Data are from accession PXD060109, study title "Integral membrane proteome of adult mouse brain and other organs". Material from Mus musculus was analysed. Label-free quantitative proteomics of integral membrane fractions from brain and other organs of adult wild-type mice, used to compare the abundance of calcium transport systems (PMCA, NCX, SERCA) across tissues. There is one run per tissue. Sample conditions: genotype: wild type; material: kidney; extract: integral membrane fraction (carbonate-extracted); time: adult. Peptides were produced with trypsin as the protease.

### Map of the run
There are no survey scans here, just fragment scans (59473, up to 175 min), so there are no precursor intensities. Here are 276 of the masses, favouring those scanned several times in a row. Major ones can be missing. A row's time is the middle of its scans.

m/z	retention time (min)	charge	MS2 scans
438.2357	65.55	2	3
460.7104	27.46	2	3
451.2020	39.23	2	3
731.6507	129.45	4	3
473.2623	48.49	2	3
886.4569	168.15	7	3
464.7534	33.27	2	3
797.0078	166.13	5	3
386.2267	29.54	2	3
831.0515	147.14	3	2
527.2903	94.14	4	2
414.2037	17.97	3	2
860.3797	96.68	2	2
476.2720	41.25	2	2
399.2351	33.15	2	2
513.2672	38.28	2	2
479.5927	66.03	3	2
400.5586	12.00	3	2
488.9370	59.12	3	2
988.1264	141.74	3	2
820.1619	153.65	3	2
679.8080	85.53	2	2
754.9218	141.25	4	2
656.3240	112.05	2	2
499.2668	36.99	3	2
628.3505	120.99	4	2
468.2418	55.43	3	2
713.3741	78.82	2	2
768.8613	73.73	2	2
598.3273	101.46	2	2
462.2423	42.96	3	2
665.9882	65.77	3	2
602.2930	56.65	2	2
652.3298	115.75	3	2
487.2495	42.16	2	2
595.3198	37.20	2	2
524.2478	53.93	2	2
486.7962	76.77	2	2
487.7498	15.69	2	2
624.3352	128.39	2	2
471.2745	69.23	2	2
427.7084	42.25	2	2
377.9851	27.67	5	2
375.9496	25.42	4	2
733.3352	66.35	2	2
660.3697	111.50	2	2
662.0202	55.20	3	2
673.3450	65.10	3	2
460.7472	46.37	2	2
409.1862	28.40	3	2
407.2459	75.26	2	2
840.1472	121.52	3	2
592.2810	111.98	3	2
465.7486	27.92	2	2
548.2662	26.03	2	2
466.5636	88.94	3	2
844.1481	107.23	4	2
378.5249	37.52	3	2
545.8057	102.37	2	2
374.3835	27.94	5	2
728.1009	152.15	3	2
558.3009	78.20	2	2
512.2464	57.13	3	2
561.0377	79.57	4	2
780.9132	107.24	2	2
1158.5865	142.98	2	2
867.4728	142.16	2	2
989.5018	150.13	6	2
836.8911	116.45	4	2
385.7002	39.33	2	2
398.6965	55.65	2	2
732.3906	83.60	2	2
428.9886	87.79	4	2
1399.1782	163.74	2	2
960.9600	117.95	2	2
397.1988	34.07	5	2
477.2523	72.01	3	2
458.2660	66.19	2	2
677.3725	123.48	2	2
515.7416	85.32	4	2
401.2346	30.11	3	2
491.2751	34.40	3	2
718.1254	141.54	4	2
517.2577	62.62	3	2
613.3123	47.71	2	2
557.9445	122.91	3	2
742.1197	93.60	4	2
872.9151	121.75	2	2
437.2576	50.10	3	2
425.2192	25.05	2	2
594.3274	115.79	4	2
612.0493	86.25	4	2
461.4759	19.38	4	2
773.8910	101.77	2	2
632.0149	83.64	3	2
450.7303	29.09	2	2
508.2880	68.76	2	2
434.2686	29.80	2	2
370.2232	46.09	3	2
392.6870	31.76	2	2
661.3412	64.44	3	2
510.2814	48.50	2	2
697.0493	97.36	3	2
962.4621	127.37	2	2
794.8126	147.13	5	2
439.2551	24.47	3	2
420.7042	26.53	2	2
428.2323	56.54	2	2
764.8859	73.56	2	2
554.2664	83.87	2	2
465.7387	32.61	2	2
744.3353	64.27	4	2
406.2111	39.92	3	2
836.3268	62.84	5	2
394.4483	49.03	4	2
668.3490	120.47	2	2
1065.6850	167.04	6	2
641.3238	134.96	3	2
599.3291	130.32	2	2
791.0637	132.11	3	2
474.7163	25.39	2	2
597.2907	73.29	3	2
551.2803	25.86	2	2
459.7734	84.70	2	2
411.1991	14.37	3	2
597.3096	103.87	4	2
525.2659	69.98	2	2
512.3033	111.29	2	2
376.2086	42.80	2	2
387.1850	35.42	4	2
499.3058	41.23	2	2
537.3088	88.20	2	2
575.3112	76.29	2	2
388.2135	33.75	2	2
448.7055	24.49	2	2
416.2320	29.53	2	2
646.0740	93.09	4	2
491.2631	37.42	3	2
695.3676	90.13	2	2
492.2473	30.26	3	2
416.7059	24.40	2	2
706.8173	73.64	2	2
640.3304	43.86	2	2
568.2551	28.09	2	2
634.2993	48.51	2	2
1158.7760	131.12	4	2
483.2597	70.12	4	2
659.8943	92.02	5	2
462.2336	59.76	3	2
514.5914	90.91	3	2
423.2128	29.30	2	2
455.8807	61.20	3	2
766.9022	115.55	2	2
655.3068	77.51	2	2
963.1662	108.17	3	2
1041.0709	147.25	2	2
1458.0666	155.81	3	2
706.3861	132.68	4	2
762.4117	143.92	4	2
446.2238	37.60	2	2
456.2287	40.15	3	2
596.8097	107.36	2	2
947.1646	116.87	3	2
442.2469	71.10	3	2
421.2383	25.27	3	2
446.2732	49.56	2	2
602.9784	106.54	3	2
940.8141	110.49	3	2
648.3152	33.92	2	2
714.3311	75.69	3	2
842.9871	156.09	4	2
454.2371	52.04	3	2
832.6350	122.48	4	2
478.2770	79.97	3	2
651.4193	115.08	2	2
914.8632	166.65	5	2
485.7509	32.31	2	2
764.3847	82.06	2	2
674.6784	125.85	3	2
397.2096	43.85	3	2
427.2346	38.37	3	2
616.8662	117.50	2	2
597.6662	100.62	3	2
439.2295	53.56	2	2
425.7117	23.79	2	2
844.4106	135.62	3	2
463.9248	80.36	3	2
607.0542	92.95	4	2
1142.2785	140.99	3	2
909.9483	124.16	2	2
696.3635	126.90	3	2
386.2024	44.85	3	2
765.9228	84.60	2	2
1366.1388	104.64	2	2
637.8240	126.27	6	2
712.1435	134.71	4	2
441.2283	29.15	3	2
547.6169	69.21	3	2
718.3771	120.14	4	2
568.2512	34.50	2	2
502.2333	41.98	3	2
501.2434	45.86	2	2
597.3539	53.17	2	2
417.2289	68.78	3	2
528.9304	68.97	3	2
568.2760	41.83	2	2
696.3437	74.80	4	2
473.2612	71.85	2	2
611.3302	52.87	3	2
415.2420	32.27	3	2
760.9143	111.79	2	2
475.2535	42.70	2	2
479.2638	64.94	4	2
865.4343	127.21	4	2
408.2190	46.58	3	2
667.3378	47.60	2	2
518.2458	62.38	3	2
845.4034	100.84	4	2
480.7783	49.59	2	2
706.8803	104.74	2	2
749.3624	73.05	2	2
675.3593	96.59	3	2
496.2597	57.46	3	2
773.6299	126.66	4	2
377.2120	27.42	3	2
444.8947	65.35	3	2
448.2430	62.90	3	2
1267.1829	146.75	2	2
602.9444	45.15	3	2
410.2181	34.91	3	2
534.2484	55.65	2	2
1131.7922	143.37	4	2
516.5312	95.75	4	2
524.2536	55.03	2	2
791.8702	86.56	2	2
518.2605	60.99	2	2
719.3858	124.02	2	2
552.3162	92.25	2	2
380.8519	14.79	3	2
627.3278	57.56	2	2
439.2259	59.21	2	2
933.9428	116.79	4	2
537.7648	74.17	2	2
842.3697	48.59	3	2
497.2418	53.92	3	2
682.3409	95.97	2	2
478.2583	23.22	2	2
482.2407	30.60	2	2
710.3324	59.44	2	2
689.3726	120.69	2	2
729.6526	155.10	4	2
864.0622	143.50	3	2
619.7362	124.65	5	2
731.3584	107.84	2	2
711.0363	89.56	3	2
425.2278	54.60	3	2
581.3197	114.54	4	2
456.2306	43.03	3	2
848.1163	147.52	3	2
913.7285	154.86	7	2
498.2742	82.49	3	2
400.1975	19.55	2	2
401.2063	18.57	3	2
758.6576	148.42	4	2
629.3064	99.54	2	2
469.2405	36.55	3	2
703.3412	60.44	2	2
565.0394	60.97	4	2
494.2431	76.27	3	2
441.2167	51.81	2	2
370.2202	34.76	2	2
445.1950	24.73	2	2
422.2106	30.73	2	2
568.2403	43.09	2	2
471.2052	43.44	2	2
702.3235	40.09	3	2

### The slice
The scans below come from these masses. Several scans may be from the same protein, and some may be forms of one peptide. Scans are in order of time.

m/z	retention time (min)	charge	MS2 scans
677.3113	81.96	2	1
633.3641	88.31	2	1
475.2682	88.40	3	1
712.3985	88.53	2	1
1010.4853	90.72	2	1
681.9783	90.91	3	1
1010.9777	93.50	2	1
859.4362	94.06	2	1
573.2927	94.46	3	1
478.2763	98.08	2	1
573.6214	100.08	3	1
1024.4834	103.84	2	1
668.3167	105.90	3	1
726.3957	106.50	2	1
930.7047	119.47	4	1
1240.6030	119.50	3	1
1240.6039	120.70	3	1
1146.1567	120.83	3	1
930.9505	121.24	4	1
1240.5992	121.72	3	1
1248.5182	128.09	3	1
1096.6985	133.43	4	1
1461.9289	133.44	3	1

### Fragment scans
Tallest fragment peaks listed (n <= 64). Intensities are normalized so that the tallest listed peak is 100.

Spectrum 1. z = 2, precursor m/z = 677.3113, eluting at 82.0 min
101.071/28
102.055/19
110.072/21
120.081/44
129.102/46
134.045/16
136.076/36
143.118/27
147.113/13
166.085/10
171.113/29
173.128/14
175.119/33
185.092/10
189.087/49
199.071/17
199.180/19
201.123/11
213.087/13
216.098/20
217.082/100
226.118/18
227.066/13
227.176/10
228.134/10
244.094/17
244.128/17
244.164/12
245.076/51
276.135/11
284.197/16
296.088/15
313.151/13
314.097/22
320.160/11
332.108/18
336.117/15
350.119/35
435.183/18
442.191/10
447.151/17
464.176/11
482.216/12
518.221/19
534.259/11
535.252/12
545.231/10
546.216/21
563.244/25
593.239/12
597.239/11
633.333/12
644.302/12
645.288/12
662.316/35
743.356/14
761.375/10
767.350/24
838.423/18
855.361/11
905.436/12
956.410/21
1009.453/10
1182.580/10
Interpreted peaks: 134.05 y1; 350.12 y3; 593.24 y6; 244.09 b2; 464.18 b4; 563.24 b5; 662.32 b6; 761.38 b7; 905.44 b9; 245.08 y2-H2O; 332.11 y3-H2O; 227.07 b2-NH3; 447.15 b4-NH3; 545.23 b5-H2O; 546.22 b5-NH3; 644.30 b6-H2O; 645.29 b6-NH3; 101.07 a1; 216.10 a2; 535.25 a5; 226.12 int VSG-H2O; 244.13 int VSG; 320.16 int YGV; 336.12 int DYG; 102.06 imm E; 136.08 imm Y
Best match: QDYGVVVSGVSED
Est. probability: 99%
From: Cadherin-16 (Cdh16, O88338)

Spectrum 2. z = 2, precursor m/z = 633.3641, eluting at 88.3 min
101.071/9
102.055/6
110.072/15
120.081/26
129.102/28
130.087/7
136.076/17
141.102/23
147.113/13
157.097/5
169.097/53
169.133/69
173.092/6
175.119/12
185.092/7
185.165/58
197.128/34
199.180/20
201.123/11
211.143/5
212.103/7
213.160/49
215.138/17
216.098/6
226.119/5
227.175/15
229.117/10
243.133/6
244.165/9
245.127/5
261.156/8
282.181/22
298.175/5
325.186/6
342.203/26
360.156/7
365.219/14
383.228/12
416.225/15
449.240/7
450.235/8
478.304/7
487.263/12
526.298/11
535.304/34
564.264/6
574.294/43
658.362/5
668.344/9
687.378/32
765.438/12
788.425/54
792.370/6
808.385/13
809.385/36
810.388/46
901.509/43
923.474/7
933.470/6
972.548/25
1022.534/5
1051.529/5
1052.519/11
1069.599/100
Interpreted peaks: 175.12 y1; 416.23 y4; 487.26 y5; 574.29 y6; 687.38 y7; 788.43 y8; 901.51 y9; 972.55 y10; 1069.60 y11; 535.30 y11++; 197.13 b2; 365.22 b4; 478.30 b5; 245.13 y2-NH3; 526.30 y11-H2O++; 169.13 a2; 141.10 int PA-CO; 157.10 int PS-CO; 169.10 int PA; 185.09 int PS; 201.12 int LS; 215.14 int LT; 216.10 int SAG; 226.12 int AGP; 282.18 int PAL; 383.23 int PALT
Best match: PVPALTLSAGPSR
Est. probability: 99%
From: Cadherin-16 (Cdh16, O88338)

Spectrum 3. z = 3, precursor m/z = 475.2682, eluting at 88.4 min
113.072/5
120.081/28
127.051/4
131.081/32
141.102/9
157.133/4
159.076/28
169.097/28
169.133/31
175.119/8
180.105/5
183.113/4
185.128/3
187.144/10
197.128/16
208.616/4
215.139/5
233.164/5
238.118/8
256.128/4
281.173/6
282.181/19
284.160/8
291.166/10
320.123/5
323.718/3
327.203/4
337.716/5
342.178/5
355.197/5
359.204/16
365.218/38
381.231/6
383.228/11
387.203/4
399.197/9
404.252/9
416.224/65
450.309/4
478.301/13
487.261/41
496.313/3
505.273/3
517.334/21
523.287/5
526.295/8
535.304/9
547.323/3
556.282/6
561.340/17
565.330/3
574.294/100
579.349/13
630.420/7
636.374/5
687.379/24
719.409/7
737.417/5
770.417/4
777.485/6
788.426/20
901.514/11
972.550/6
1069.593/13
Relative to scan 2, this peptide measures about 158.07 Da heavier. The peaks in common include that scan's y5, y6, y7, y8, y9, y10, y11 and y11++. Shifted by that mass: that scan's b2 to 355.20 (b4 here), b4 to 523.29 (b6 here), b5 to 636.37 (b7 here).
Interpreted peaks: 175.12 y1; 359.20 y3; 180.11 y3++; 416.22 y4; 208.62 y4++; 487.26 y5; 574.29 y6; 687.38 y7; 788.43 y8; 901.51 y9; 972.55 y10; 1069.59 y11; 535.30 y11++; 159.08 b2; 256.13 b3; 355.20 b4; 523.29 b6; 636.37 b7; 737.42 b8; 342.18 y3-NH3; 399.20 y4-NH3; 556.28 y6-H2O; 770.42 y8-H2O; 526.30 y11-H2O++; 238.12 b3-H2O; 505.27 b6-H2O; 719.41 b8-H2O; 131.08 a2; 327.20 a4; 141.10 int PA-CO; 157.13 int AL-CO; 169.10 int PA; 169.13 int PV-CO; 185.13 int AL; 187.14 int LT-CO; 197.13 int PV; 215.14 int LT; 282.18 int PAL; 284.16 int SPV; 365.22 int PVPA; 383.23 int PALT; 478.30 int PVPAL; 496.31 int PALTL; 579.35 int PVPALT
Best match: ASPVPALTLSAGPSR
Est. probability: 99%
From: Cadherin-16 (Cdh16, O88338)

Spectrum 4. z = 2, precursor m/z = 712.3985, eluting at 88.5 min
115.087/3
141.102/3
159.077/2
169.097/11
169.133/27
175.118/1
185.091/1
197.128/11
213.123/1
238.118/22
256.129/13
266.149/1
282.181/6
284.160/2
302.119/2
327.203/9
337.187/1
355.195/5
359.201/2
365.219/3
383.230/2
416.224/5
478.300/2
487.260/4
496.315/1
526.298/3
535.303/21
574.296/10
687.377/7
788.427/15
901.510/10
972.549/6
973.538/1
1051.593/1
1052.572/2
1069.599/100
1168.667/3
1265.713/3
Same neutral mass as scan 3, in a different charge state and at about the same time. Shared peaks include that scan's y5, y6, y7, y8, y9, y10, y11 and y11++.
Interpreted peaks: 175.12 y1; 359.20 y3; 416.22 y4; 487.26 y5; 574.30 y6; 687.38 y7; 788.43 y8; 901.51 y9; 972.55 y10; 1069.60 y11; 535.30 y11++; 1168.67 y12; 1265.71 y13; 159.08 b2; 256.13 b3; 355.20 b4; 1051.59 y11-H2O; 1052.57 y11-NH3; 526.30 y11-H2O++; 238.12 b3-H2O; 337.19 b4-H2O; 327.20 a4; 141.10 int PA-CO; 169.10 int PA; 169.13 int PV-CO; 185.09 int SP; 197.13 int PV; 266.15 int SPV-H2O; 282.18 int PAL; 284.16 int SPV; 365.22 int PVPA; 383.23 int PALT; 478.30 int PVPAL; 496.32 int PALTL
Best match: ASPVPALTLSAGPSR
Est. probability: 99%
From: Cadherin-16 (Cdh16, O88338)

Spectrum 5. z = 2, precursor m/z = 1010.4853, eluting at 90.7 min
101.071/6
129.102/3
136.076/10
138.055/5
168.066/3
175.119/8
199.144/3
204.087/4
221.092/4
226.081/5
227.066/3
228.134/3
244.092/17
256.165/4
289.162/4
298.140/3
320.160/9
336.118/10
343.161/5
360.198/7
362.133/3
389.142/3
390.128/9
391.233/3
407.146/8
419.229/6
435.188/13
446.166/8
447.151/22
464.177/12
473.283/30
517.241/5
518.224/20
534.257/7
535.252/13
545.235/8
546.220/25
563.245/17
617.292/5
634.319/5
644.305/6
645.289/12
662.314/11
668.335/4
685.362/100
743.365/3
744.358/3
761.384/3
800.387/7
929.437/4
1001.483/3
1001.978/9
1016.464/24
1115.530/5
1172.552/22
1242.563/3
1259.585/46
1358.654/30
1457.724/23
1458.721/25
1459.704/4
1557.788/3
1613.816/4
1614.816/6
Relative to scan 1, the neutral mass is about 666.35 Da heavier. Shared peaks include that scan's b2, b4, b5, b6 and b7. Moved by the same mass: that scan's y1 to 800.39 (y7 here), y3 to 1016.46 (y9 here), y6 to 1259.59 (y12 here).
Interpreted peaks: 175.12 y1; 289.16 y2; 360.20 y3; 473.28 y4; 685.36 y6; 800.39 y7; 929.44 y8; 1016.46 y9; 1115.53 y10; 1172.55 y11; 1259.59 y12; 1358.65 y13; 1457.72 y14; 1613.82 y16; 244.09 b2; 464.18 b4; 563.25 b5; 662.31 b6; 761.38 b7; 668.34 y6-NH3; 1242.56 y12-NH3; 226.08 b2-H2O; 227.07 b2-NH3; 389.14 b3-H2O; 390.13 b3-NH3; 446.17 b4-H2O; 447.15 b4-NH3; 545.24 b5-H2O; 546.22 b5-NH3; 644.31 b6-H2O; 645.29 b6-NH3; 743.37 b7-H2O; 744.36 b7-NH3; 101.07 a1; 535.25 a5; 634.32 a6; 1001.48 prec-H2O++; 1001.98 prec-NH3++; 199.14 int VV; 221.09 int YG; 256.17 int GVV; 320.16 int YGV; 336.12 int DYG; 419.23 int YGVV; 435.19 int DYGV; 136.08 imm Y; 1458.72 y14 isotope; 1614.82 y16 isotope
Best match: QDYGVVVSGVSEDPDLANR
Est. probability: 99%
From: Cadherin-16 (Cdh16, O88338)

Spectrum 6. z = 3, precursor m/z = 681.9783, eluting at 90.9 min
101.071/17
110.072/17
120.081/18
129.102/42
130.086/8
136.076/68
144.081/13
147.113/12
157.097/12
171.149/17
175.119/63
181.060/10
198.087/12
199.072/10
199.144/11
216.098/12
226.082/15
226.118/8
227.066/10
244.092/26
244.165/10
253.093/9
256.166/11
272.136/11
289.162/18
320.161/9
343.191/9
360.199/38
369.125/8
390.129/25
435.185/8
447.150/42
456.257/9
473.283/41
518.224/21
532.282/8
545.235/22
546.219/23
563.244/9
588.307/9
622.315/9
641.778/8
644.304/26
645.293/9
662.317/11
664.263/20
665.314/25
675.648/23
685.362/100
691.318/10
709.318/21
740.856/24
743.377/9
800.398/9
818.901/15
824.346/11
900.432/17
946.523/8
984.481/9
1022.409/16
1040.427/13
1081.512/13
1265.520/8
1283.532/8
Against scan 5, this peptide measures about 23.96 Da heavier. Shared peaks include that scan's b2, b5, b6, y1, y2, y3, y4 and y6. Shifted by that mass: scan 5's y7 to 824.35, y9 to 1040.43, y12 to 1283.53.
Interpreted peaks: 175.12 y1; 289.16 y2; 360.20 y3; 473.28 y4; 588.31 y5; 685.36 y6; 824.35 y7; 1040.43 y9; 1283.53 y12; 244.09 b2; 563.24 b5; 662.32 b6; 272.14 y2-NH3; 456.26 y4-NH3; 1022.41 y9-H2O; 226.08 b2-H2O; 227.07 b2-NH3; 390.13 b3-NH3; 447.15 b4-NH3; 545.24 b5-H2O; 546.22 b5-NH3; 644.30 b6-H2O; 645.29 b6-NH3; 743.38 b7-H2O; 101.07 a1; 216.10 a2; 129.10 int GV-CO; 157.10 int GV; 171.15 int VV-CO; 199.14 int VV; 256.17 int GVV; 320.16 int YGV; 435.19 int DYGV; 136.08 imm Y
Best match: QDYGVVVSGVSEDPDLANR with an aluminium ion in place of three protons (+23.958 Da) (unlocalised)
Est. probability: 90%
From: Cadherin-16 (Cdh16, O88338)

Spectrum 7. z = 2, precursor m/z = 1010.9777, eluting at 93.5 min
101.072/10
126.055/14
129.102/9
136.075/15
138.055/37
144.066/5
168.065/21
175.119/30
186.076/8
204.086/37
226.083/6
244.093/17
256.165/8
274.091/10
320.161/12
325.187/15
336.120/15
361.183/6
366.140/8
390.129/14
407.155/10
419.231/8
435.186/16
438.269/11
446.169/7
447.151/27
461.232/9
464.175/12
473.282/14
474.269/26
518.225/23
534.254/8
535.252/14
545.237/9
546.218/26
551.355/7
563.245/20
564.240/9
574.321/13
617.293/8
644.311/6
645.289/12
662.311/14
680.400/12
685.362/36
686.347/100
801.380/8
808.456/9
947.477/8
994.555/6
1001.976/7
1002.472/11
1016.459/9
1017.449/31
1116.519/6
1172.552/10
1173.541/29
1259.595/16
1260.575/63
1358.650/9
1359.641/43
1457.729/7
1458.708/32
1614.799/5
Relative to scan 5, this peptide measures about 0.98 Da heavier. Recurring here: scan 5's b2, b4, b5, b6 and y1. Shifted by that mass: scan 5's y3 to 361.18, y4 to 474.27, y6 to 686.35, y7 to 801.38, y9 to 1017.45.
Interpreted peaks: 175.12 y1; 361.18 y3; 474.27 y4; 686.35 y6; 801.38 y7; 1017.45 y9; 1116.52 y10; 1173.54 y11; 1260.58 y12; 1359.64 y13; 1458.71 y14; 1614.80 y16; 244.09 b2; 407.16 b3; 464.18 b4; 563.25 b5; 662.31 b6; 226.08 b2-H2O; 390.13 b3-NH3; 446.17 b4-H2O; 447.15 b4-NH3; 545.24 b5-H2O; 546.22 b5-NH3; 645.29 b6-NH3; 101.07 a1; 535.25 a5; 1001.98 prec-H2O++; 1002.47 prec-NH3++; 256.17 int GVV; 320.16 int YGV; 336.12 int DYG; 419.23 int YGVV; 435.19 int DYGV; 136.08 imm Y
Best match: QDYGVVVSGVSEDPDLAN[Deamidated]R
Est. probability: 95%
From: Cadherin-16 (Cdh16, O88338)

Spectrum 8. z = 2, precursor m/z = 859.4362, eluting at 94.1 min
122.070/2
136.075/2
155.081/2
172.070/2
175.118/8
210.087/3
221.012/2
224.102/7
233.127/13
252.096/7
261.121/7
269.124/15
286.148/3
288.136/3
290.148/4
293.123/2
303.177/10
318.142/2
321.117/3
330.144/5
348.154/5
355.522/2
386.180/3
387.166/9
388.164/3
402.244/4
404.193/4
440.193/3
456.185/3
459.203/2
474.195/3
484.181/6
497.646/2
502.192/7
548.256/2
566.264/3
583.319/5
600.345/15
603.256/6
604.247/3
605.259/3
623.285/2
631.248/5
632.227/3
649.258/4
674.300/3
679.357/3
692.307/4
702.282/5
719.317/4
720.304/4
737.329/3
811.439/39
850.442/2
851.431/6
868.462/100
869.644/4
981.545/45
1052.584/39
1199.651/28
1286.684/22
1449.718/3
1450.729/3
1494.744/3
Interpreted peaks: 175.12 y1; 303.18 y2; 402.24 y3; 600.35 y5; 811.44 y7; 868.46 y8; 981.55 y9; 1052.58 y10; 1199.65 y11; 1286.68 y12; 172.07 b2; 269.12 b3; 737.33 b7; 286.15 y2-NH3; 583.32 y5-NH3; 851.43 y8-NH3; 252.10 b3-NH3; 502.19 b5-NH3; 649.26 b6-NH3; 719.32 b7-H2O; 720.30 b7-NH3; 155.08 int GP; 233.13 int PY-CO; 261.12 int PY; 318.14 int GPY; 330.14 int PYS-H2O; 348.15 int PYS; 566.26 int PYSFA; 136.08 imm Y
Best match: NGPYSFALGPNPTVQR
Est. probability: 99%
From: Cadherin-16 (Cdh16, O88338)

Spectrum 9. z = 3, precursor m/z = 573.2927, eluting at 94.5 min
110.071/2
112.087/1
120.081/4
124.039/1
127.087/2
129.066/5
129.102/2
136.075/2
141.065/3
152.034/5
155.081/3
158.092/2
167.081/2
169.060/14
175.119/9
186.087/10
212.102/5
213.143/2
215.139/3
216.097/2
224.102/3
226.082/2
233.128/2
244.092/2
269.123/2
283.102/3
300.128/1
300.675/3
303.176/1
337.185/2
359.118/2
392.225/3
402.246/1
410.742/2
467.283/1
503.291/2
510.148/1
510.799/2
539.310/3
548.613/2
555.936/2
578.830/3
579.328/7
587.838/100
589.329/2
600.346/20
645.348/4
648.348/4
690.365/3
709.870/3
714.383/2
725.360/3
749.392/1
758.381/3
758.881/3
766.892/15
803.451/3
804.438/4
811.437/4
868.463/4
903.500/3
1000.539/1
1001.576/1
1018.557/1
Same neutral mass as scan 8, in a different charge state and at about the same time. The peaks in common include that scan's b3, y1, y2, y3, y5, y7 and y8.
Interpreted peaks: 175.12 y1; 303.18 y2; 402.25 y3; 503.29 y4; 600.35 y5; 300.68 y5++; 714.38 y6; 811.44 y7; 868.46 y8; 269.12 b3; 158.09 y1-NH3; 112.09 imm R-NH3; 120.08 imm F; 136.08 imm Y
Best match: NGPYSFALGPNPTVQR
Est. probability: 98%
From: Cadherin-16 (Cdh16, O88338)

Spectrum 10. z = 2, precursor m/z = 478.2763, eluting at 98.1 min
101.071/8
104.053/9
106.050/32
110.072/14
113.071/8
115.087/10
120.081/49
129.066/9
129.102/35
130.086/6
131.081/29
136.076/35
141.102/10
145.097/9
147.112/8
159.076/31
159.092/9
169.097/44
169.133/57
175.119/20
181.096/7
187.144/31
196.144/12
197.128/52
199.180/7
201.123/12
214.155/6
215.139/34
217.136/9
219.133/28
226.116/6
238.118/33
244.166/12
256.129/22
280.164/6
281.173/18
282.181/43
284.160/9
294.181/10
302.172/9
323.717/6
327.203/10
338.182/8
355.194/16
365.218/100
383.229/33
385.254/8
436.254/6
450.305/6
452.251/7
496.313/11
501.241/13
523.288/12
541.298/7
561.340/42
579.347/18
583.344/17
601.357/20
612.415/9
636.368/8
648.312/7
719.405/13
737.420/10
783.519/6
Compared with scan 4, the neutral mass is about 468.24 Da lighter. The peaks in common include scan 4's b2, b3 and b4. Moved by the same mass: scan 4's y6 to 106.05 (y1 here), y7 to 219.13 (y2 here), y11 to 601.36 (y6 here).
Interpreted peaks: 106.05 y1; 219.13 y2; 601.36 y6; 159.08 b2; 256.13 b3; 355.19 b4; 452.25 b5; 523.29 b6; 636.37 b7; 737.42 b8; 201.12 y2-H2O; 302.17 y3-H2O; 583.34 y6-H2O; 238.12 b3-H2O; 719.41 b8-H2O; 131.08 a2; 327.20 a4; 282.18 int PAL; 284.16 int SPV; 294.18 int PVP; 365.22 int PVPA; 383.23 int PALT; 496.31 int PALTL; 579.35 int PVPALT
Best match: ASPVPALTLS
Est. probability: 99%
From: Cadherin-16 (Cdh16, O88338)

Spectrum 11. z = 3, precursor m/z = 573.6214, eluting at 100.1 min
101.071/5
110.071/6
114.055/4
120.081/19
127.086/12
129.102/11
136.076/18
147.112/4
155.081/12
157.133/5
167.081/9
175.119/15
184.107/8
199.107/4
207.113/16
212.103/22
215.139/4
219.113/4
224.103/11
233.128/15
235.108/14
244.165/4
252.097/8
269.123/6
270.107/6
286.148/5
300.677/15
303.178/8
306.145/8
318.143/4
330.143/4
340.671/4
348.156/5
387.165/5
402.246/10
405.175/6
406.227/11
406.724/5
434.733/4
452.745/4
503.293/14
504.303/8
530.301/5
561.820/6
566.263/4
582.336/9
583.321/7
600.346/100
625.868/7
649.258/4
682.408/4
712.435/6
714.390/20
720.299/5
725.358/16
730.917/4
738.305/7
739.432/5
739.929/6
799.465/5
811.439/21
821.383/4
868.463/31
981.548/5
Against scan 8, the neutral mass is about 0.98 Da heavier. The peaks in common include scan 8's y1, y2, y3, y5, y7, y8 and y9. Moved by the same mass: that scan's b3 to 270.11, b7 to 738.31.
Interpreted peaks: 175.12 y1; 303.18 y2; 402.25 y3; 503.29 y4; 600.35 y5; 300.68 y5++; 714.39 y6; 811.44 y7; 406.23 y7++; 868.46 y8; 434.73 y8++; 981.55 y9; 270.11 b3; 738.31 b7; 286.15 y2-NH3; 582.34 y5-H2O; 583.32 y5-NH3; 252.10 b3-H2O; 649.26 b6-H2O; 720.30 b7-H2O; 127.09 int GP-CO; 155.08 int GP; 184.11 int PN-CO; 199.11 int PT; 207.11 int SF-CO; 212.10 int PN; 219.11 int FA; 235.11 int SF; 269.12 int GPN; 306.15 int SFA; 318.14 int GPY; 330.14 int PYS-H2O; 348.16 int PYS; 405.18 int GPYS; 566.26 int PYSFA; 101.07 imm Q; 120.08 imm F; 136.08 imm Y
Best match: N[Deamidated]GPYSFALGPNPTVQR
Est. probability: 98%
From: Cadherin-16 (Cdh16, O88338)

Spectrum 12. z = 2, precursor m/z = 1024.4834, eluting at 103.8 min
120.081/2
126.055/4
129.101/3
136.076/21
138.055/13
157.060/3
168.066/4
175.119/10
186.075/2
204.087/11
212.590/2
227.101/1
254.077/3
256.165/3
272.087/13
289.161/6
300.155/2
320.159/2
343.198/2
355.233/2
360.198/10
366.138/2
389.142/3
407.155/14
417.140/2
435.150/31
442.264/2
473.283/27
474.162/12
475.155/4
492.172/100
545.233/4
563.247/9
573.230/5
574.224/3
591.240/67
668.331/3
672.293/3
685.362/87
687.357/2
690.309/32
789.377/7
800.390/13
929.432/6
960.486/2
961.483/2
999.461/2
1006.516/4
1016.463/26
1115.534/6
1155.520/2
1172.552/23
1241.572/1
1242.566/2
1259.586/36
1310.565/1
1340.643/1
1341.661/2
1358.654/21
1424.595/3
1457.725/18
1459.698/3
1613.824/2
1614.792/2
Against scan 5, this peptide measures about 28.00 Da heavier. The peaks in common include that scan's y8, y9, y10, y11, y12, y13, y14 and y16. Shifted by that mass: scan 5's b2 to 272.09, b4 to 492.17, b5 to 591.24, b6 to 690.31, b7 to 789.38.
Interpreted peaks: 175.12 y1; 289.16 y2; 360.20 y3; 473.28 y4; 685.36 y6; 800.39 y7; 929.43 y8; 1016.46 y9; 1115.53 y10; 1172.55 y11; 1259.59 y12; 1358.65 y13; 1457.73 y14; 1613.82 y16; 157.06 b1; 272.09 b2; 435.15 b3; 492.17 b4; 591.24 b5; 690.31 b6; 789.38 b7; 668.33 y6-NH3; 1155.52 y11-NH3; 1241.57 y12-H2O; 1242.57 y12-NH3; 1340.64 y13-H2O; 254.08 b2-H2O; 417.14 b3-H2O; 474.16 b4-H2O; 573.23 b5-H2O; 672.29 b6-H2O; 407.16 a3; 563.25 a5; 256.17 int GVV; 300.16 int DLA; 320.16 int YGV; 343.20 int VVSG; 355.23 int GVVV; 136.08 imm Y
Best match: [Formyl]-QDYGVVVSGVSEDPDLANR
Est. probability: 90%
From: Cadherin-16 (Cdh16, O88338)

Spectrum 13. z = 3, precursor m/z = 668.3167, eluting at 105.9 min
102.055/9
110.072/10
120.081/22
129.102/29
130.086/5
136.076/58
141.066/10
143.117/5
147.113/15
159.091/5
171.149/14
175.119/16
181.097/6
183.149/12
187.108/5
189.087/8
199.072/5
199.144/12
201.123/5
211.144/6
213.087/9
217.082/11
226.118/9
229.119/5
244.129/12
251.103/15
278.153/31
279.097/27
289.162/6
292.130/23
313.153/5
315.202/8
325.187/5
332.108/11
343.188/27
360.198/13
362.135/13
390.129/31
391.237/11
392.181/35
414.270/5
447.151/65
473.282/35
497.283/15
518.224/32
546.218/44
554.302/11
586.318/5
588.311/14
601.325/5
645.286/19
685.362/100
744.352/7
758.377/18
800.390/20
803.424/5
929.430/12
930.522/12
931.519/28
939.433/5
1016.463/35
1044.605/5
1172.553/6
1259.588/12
Relative to scan 5, this peptide measures about 17.03 Da lighter. Shared peaks include that scan's y3, y4, y6, y7, y8, y9, y11 and y12. Shifted by that mass: scan 5's b4 to 447.15, b5 to 546.22, b6 to 645.29, b7 to 744.35.
Interpreted peaks: 175.12 y1; 289.16 y2; 360.20 y3; 473.28 y4; 588.31 y5; 685.36 y6; 343.19 y6++; 800.39 y7; 929.43 y8; 1016.46 y9; 1172.55 y11; 1259.59 y12; 390.13 b3; 447.15 b4; 546.22 b5; 645.29 b6; 744.35 b7; 392.18 y7-NH3++; 199.07 a2; 362.14 a3; 518.22 a5; 171.15 int VV-CO; 187.11 int VS; 189.09 int SE-CO; 199.14 int VV; 201.12 int DL-CO; 213.09 int DP; 217.08 int SE; 226.12 int VSG-H2O; 229.12 int DL; 244.13 int VSG; 251.10 int DY-CO; 279.10 int DY; 332.11 int SED; 102.06 imm E; 136.08 imm Y
Best match: [Gln->pyro-Glu]-QDYGVVVSGVSEDPDLANR
Est. probability: 99%
From: Cadherin-16 (Cdh16, O88338)

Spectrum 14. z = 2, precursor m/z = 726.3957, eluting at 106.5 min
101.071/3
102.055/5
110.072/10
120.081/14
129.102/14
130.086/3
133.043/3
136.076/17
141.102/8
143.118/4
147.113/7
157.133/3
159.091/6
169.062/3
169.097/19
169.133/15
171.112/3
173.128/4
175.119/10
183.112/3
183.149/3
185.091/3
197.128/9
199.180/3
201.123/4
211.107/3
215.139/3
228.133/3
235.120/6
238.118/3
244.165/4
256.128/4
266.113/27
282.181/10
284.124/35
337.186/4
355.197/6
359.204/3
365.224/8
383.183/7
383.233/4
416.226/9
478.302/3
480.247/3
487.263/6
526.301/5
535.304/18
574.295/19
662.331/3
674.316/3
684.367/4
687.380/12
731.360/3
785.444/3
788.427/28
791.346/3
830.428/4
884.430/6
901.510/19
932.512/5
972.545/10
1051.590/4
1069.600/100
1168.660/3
Compared with scan 3, the neutral mass is about 27.99 Da heavier. Recurring here: scan 3's y5, y6, y7, y8, y9, y10, y11 and y11++. Moved by the same mass: that scan's b3 to 284.12.
Interpreted peaks: 175.12 y1; 359.20 y3; 416.23 y4; 487.26 y5; 574.30 y6; 687.38 y7; 788.43 y8; 901.51 y9; 972.55 y10; 1069.60 y11; 535.30 y11++; 1168.66 y12; 284.12 b3; 480.25 b5; 1051.59 y11-H2O; 526.30 y11-H2O++; 169.06 b2-H2O; 266.11 b3-H2O; 256.13 a3; 141.10 int PA-CO; 169.10 int PA; 169.13 int PV-CO; 173.13 int LS-CO; 183.11 int LS-H2O; 185.09 int SP; 197.13 int PV; 201.12 int LS; 215.14 int LT; 282.18 int PAL; 478.30 int PVPAL
Best match: [Formyl]-ASPVPALTLSAGPSR
Est. probability: 90%
From: Cadherin-16 (Cdh16, O88338)

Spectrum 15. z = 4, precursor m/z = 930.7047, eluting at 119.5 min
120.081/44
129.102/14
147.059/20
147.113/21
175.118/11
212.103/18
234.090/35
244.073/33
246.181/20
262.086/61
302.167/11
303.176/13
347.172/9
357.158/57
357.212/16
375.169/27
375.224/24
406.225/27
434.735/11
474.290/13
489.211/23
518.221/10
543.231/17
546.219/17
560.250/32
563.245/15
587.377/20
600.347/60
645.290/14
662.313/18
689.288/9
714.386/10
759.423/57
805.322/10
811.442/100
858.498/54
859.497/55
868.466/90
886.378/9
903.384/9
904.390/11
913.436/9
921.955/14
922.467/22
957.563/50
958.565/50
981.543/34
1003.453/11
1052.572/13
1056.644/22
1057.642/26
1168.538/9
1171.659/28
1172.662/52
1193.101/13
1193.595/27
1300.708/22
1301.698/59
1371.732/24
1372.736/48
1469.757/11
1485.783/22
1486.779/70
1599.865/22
Relative to scan 7, the neutral mass is about 1698.85 Da heavier. Shared peaks include that scan's b5, b6 and y1.
Interpreted peaks: 175.12 y1; 303.18 y2; 600.35 y5; 714.39 y6; 811.44 y7; 406.23 y7++; 868.47 y8; 434.74 y8++; 981.54 y9; 1052.57 y10; 1193.10 y22++; 563.25 b5; 662.31 b6; 546.22 b5-NH3; 645.29 b6-NH3; 120.08 imm F; 1193.60 y22++ isotope
Best match: QDYGVVVSGVSEDPDLANRN[Deamidated]GPYSFALGPNPTVQR
Est. probability: 75%
Competing matches: QDYGVVVSGVSEDPDLAN[Deamidated]RNGPYSFALGPNPTVQR 15%
From: Cadherin-16 (Cdh16, O88338)

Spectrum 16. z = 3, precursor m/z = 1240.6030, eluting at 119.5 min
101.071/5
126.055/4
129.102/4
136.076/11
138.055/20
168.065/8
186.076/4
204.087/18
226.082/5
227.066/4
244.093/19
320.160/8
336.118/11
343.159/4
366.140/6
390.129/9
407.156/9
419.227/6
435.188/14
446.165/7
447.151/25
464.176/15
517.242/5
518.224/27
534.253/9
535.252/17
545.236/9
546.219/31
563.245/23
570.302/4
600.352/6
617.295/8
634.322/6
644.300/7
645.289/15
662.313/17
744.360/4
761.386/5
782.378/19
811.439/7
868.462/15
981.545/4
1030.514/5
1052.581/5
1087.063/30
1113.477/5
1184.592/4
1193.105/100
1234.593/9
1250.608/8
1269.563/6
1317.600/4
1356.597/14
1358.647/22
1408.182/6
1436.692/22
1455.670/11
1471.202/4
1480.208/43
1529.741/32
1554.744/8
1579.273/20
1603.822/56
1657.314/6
Against scan 7, the neutral mass is about 1698.85 Da heavier. The peaks in common include that scan's b2, b3, b4, b5 and b6.
Interpreted peaks: 811.44 y7; 868.46 y8; 981.55 y9; 1052.58 y10; 1603.82 y15; 1030.51 y19++; 1087.06 y20++; 1193.11 y22++; 1250.61 y23++; 1358.65 y25++; 1408.18 y26++; 1436.69 y27++; 1480.21 y28++; 1529.74 y29++; 1579.27 y30++; 1657.31 y32++; 244.09 b2; 407.16 b3; 464.18 b4; 563.25 b5; 662.31 b6; 761.39 b7; 1184.59 y22-NH3++; 1471.20 y28-H2O++; 226.08 b2-H2O; 227.07 b2-NH3; 390.13 b3-NH3; 446.17 b4-H2O; 447.15 b4-NH3; 545.24 b5-H2O; 546.22 b5-NH3; 644.30 b6-H2O; 645.29 b6-NH3; 744.36 b7-NH3; 1317.60 b13-H2O; 101.07 a1; 535.25 a5; 634.32 a6; 1234.59 prec-H2O+++; 320.16 int YGV; 336.12 int DYG; 419.23 int YGVV; 435.19 int DYGV; 136.08 imm Y
Best match: QDYGVVVSGVSEDPDLANRN[Deamidated]GPYSFALGPNPTVQR
Est. probability: 80%
Competing matches: QDYGVVVSGVSEDPDLAN[Deamidated]RNGPYSFALGPNPTVQR 10%
Same sequence; the site is what is uncertain.
From: Cadherin-16 (Cdh16, O88338)

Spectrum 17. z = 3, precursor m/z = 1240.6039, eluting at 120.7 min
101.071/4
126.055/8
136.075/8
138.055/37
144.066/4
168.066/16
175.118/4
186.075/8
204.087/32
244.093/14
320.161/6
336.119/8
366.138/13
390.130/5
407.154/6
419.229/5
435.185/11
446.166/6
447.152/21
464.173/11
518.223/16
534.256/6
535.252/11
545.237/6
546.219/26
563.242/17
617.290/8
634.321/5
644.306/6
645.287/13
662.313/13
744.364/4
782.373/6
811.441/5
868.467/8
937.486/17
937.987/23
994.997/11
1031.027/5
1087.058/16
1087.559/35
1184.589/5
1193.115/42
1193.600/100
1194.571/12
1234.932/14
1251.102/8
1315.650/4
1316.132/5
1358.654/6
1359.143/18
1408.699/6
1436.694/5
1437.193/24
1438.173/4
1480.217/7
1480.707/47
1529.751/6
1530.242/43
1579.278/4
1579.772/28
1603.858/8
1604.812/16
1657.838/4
Relative to scan 7, the neutral mass is about 1698.85 Da heavier. Shared peaks include that scan's b2, b3, b4, b5, b6 and y1.
Interpreted peaks: 175.12 y1; 811.44 y7; 868.47 y8; 937.49 y17++; 995.00 y18++; 1087.06 y20++; 1358.65 y25++; 1436.69 y27++; 1480.22 y28++; 1529.75 y29++; 1579.28 y30++; 244.09 b2; 407.15 b3; 464.17 b4; 563.24 b5; 662.31 b6; 1184.59 y22-NH3++; 390.13 b3-NH3; 446.17 b4-H2O; 447.15 b4-NH3; 545.24 b5-H2O; 546.22 b5-NH3; 644.31 b6-H2O; 645.29 b6-NH3; 744.36 b7-NH3; 101.07 a1; 535.25 a5; 634.32 a6; 1234.93 prec-NH3+++; 320.16 int YGV; 336.12 int DYG; 419.23 int YGVV; 435.19 int DYGV; 136.08 imm Y; 937.99 y17++ isotope; 1087.56 y20++ isotope
Best match: QDYGVVVSGVSEDPDLAN[Deamidated]RNGPYSFALGPNPTVQR
Est. probability: 50%
Competing matches: QDYGVVVSGVSEDPDLANRN[Deamidated]GPYSFALGPNPTVQR 30%
Same sequence; the site is what is uncertain.
From: Cadherin-16 (Cdh16, O88338), if the peptide is right

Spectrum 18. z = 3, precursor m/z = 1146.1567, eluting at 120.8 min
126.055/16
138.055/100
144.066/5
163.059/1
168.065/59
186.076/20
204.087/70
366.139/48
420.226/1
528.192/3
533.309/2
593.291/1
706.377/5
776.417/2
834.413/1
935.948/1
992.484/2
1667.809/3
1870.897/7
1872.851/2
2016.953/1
Interpreted peaks: 420.23 y3; 533.31 y4; 776.42 y6; 992.48 y8; 138.06 oxonium HexNAc fragment; 144.07 oxonium HexNAc fragment; 168.07 oxonium HexNAc-2H2O; 186.08 oxonium HexNAc-H2O; 204.09 oxonium HexNAc; 366.14 oxonium HexHexNAc; 528.19 oxonium Hex2HexNAc; 834.41 Y0++; 935.95 Y1++; 1667.81 Y0; 1870.90 Y1; 2016.95 Y1+Fuc
Best match: FSLVN[Glycan:HexNAc4Hex5Fuc1]DSEGWLC[Carbamidomethyl]IK
Est. probability: 90%
From: Cadherin-16 (Cdh16, O88338)

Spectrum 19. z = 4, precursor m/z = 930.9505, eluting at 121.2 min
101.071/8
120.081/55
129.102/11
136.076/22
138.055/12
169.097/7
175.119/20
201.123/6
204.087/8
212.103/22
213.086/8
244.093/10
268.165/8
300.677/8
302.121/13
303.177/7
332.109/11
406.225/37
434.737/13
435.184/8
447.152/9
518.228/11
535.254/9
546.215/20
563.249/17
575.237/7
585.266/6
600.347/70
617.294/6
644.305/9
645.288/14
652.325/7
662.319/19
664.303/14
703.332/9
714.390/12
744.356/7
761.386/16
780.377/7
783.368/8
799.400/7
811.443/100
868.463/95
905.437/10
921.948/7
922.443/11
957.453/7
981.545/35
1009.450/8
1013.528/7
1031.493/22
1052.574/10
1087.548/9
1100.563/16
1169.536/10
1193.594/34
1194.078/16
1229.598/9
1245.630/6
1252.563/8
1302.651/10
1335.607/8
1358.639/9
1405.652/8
Interpreted peaks: 175.12 y1; 303.18 y2; 600.35 y5; 300.68 y5++; 714.39 y6; 811.44 y7; 406.23 y7++; 868.46 y8; 434.74 y8++; 981.55 y9; 244.09 b2; 563.25 b5; 662.32 b6; 761.39 b7; 905.44 b9; 1335.61 b13; 447.15 b4-NH3; 546.22 b5-NH3; 644.31 b6-H2O; 645.29 b6-NH3; 744.36 b7-NH3; 1252.56 b24-NH3++; 101.07 a1; 535.25 a5; 201.12 int TV; 212.10 int PN; 213.09 int DP; 268.17 int LGP; 332.11 int SED; 120.08 imm F; 136.08 imm Y
Best match: QDYGVVVSGVSEDPDLANRN[Deamidated]GPYSFALGPNPTVQR via the M+1 peak
Est. probability: 75%
Competing matches: QDYGVVVSGVSEDPDLAN[Deamidated]RNGPYSFALGPNPTVQR via the M+1 peak 10%
From: Cadherin-16 (Cdh16, O88338)

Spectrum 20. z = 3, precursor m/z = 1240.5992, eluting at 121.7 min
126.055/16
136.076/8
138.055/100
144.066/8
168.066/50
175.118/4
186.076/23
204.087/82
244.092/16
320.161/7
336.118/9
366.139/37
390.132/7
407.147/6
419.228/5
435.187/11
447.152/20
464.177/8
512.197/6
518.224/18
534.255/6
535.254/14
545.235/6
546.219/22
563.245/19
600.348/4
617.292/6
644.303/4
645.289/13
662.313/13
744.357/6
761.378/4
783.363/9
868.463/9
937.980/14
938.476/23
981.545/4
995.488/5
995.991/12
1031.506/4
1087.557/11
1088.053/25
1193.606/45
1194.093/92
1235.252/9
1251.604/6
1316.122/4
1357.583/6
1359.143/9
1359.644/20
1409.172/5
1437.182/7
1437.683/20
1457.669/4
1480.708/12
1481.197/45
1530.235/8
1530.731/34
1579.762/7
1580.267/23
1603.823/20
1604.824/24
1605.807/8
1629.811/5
Compared with scan 7, this peptide measures about 1698.83 Da heavier. Recurring here: scan 7's b2, b4, b5, b6 and y1.
Interpreted peaks: 175.12 y1; 600.35 y5; 868.46 y8; 981.55 y9; 1603.82 y15; 937.98 y17++; 244.09 b2; 464.18 b4; 563.25 b5; 662.31 b6; 761.38 b7; 390.13 b3-NH3; 447.15 b4-NH3; 545.24 b5-H2O; 546.22 b5-NH3; 644.30 b6-H2O; 645.29 b6-NH3; 744.36 b7-NH3; 535.25 a5; 136.08 imm Y; 938.48 y17++ isotope; 1604.82 y15 isotope
Best match: QDYGVVVSGVSEDPDLANRN[Deamidated]GPYSFALGPNPTVQR
Est. probability: 85%
From: Cadherin-16 (Cdh16, O88338)

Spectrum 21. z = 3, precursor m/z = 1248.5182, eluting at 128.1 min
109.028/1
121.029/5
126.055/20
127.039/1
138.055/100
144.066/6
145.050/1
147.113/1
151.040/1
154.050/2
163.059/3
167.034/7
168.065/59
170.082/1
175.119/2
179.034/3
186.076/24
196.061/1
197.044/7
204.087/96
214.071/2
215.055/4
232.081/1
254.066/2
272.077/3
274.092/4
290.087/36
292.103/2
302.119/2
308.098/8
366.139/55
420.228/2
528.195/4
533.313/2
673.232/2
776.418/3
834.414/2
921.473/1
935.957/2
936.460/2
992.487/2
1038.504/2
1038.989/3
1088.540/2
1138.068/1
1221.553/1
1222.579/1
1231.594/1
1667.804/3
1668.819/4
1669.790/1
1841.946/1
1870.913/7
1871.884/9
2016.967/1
Interpreted peaks: 147.11 y1; 420.23 y3; 533.31 y4; 776.42 y6; 992.49 y8; 1221.55 y10; 138.06 oxonium HexNAc fragment; 144.07 oxonium HexNAc fragment; 168.07 oxonium HexNAc-2H2O; 186.08 oxonium HexNAc-H2O; 204.09 oxonium HexNAc; 274.09 oxonium NeuAc-H2O; 292.10 oxonium NeuAc; 366.14 oxonium HexHexNAc; 528.20 oxonium Hex2HexNAc; 834.41 Y0++; 935.96 Y1++; 1667.80 Y0; 936.46 Y1++ isotope; 1668.82 Y0 isotope
Best match: FSLVNDSEGWLC[Carbamidomethyl]IK, glycosylated (about 2076 Da of glycan, composition uncertain)
Est. probability: 90%
From: Cadherin-16 (Cdh16, O88338)

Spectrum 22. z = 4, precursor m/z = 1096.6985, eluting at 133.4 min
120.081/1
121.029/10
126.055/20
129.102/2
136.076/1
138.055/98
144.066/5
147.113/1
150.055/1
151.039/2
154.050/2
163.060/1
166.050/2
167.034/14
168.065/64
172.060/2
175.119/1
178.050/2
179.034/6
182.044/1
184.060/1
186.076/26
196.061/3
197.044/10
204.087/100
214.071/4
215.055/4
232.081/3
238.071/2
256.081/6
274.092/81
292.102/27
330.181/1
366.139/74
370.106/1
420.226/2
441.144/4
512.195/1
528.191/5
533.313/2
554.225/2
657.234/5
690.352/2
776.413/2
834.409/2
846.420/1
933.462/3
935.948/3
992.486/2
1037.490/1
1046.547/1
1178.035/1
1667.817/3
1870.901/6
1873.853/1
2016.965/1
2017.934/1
Interpreted peaks: 147.11 y1; 420.23 y3; 533.31 y4; 776.41 y6; 992.49 y8; 129.10 y1-H2O; 330.18 b3-H2O; 138.06 oxonium HexNAc fragment; 144.07 oxonium HexNAc fragment; 168.07 oxonium HexNAc-2H2O; 186.08 oxonium HexNAc-H2O; 204.09 oxonium HexNAc; 274.09 oxonium NeuAc-H2O; 292.10 oxonium NeuAc; 366.14 oxonium HexHexNAc; 512.20 oxonium HexHexNAcFuc; 528.19 oxonium Hex2HexNAc; 657.23 oxonium HexHexNAcNeuAc; 834.41 Y0++; 935.95 Y1++; 1037.49 Y2++; 1667.82 Y0; 1870.90 Y1; 2016.97 Y1+Fuc; 120.08 imm F
Best match: FSLVN[Glycan:HexNAc5Hex6Fuc1NeuAc2]DSEGWLC[Carbamidomethyl]IK
Est. probability: 90%
From: Cadherin-16 (Cdh16, O88338)

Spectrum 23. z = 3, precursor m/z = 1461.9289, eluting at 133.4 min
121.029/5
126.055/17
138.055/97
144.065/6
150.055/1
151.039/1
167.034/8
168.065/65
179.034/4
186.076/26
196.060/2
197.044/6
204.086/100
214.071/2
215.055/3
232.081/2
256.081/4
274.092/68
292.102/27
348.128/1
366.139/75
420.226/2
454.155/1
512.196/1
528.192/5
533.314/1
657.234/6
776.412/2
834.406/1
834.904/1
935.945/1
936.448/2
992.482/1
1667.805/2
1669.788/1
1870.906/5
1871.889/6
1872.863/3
Interpreted peaks: 420.23 y3; 533.31 y4; 776.41 y6; 992.48 y8; 138.06 oxonium HexNAc fragment; 144.07 oxonium HexNAc fragment; 168.07 oxonium HexNAc-2H2O; 186.08 oxonium HexNAc-H2O; 204.09 oxonium HexNAc; 274.09 oxonium NeuAc-H2O; 292.10 oxonium NeuAc; 366.14 oxonium HexHexNAc; 512.20 oxonium HexHexNAcFuc; 528.19 oxonium Hex2HexNAc; 657.23 oxonium HexHexNAcNeuAc; 834.41 Y0++; 935.95 Y1++; 1667.81 Y0; 1870.91 Y1; 834.90 Y0++ isotope; 936.45 Y1++ isotope
Best match: FSLVN[Glycan:HexNAc5Hex6Fuc1NeuAc2]DSEGWLC[Carbamidomethyl]IK
Est. probability: 90%
From: Cadherin-16 (Cdh16, O88338)

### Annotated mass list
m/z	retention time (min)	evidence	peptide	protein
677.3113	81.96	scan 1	QDYGVVVSGVSED	Cdh16
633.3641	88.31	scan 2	PVPALTLSAGPSR	Cdh16
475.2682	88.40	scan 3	ASPVPALTLSAGPSR	Cdh16
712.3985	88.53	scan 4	ASPVPALTLSAGPSR	Cdh16
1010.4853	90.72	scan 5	QDYGVVVSGVSEDPDLANR	Cdh16
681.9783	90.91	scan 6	QDYGVVVSGVSEDPDLANR plus an aluminium ion in place of three protons (+23.958 Da), site not determined	Cdh16
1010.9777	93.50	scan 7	QDYGVVVSGVSEDPDLAN[Deamidated]R	Cdh16
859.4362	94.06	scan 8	NGPYSFALGPNPTVQR	Cdh16
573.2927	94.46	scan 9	NGPYSFALGPNPTVQR	Cdh16
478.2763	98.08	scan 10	ASPVPALTLS	Cdh16
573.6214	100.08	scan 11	N[Deamidated]GPYSFALGPNPTVQR	Cdh16
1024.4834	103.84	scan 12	[Formyl]-QDYGVVVSGVSEDPDLANR	Cdh16
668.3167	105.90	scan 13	[Gln->pyro-Glu]-QDYGVVVSGVSEDPDLANR	Cdh16
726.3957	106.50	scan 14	[Formyl]-ASPVPALTLSAGPSR	Cdh16
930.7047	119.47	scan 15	QDYGVVVSGVSEDPDLANRN[Deamidated]GPYSFALGPNPTVQR (uncertain)	Cdh16
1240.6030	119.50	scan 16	QDYGVVVSGVSEDPDLANRN[Deamidated]GPYSFALGPNPTVQR (site uncertain)	Cdh16
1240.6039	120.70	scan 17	QDYGVVVSGVSEDPDLAN[Deamidated]RNGPYSFALGPNPTVQR (uncertain)	Cdh16, if the peptide is right
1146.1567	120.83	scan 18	FSLVN[Glycan:HexNAc4Hex5Fuc1]DSEGWLC[Carbamidomethyl]IK	Cdh16
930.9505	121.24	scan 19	QDYGVVVSGVSEDPDLANRN[Deamidated]GPYSFALGPNPTVQR via the M+1 peak (uncertain)	Cdh16
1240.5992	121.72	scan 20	QDYGVVVSGVSEDPDLANRN[Deamidated]GPYSFALGPNPTVQR	Cdh16
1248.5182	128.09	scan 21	FSLVNDSEGWLC[Carbamidomethyl]IK, glycosylated (about 2076 Da of glycan, composition uncertain)	Cdh16
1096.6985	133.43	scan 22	FSLVN[Glycan:HexNAc5Hex6Fuc1NeuAc2]DSEGWLC[Carbamidomethyl]IK	Cdh16
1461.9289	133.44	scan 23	FSLVN[Glycan:HexNAc5Hex6Fuc1NeuAc2]DSEGWLC[Carbamidomethyl]IK	Cdh16

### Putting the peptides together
- Scans 1, 2, 3, 4, 5, 6, 7, 8, 9, 10, 11, 12, 13, 14, 15, 16, 18, 19, 20, 21, 22 and 23: 8 peptides of Cadherin-16 (Cdh16, O88338). These scans cover residues 600-613, 661-675 and 682-716 of its 830 residues. Scan 17 may belong here too.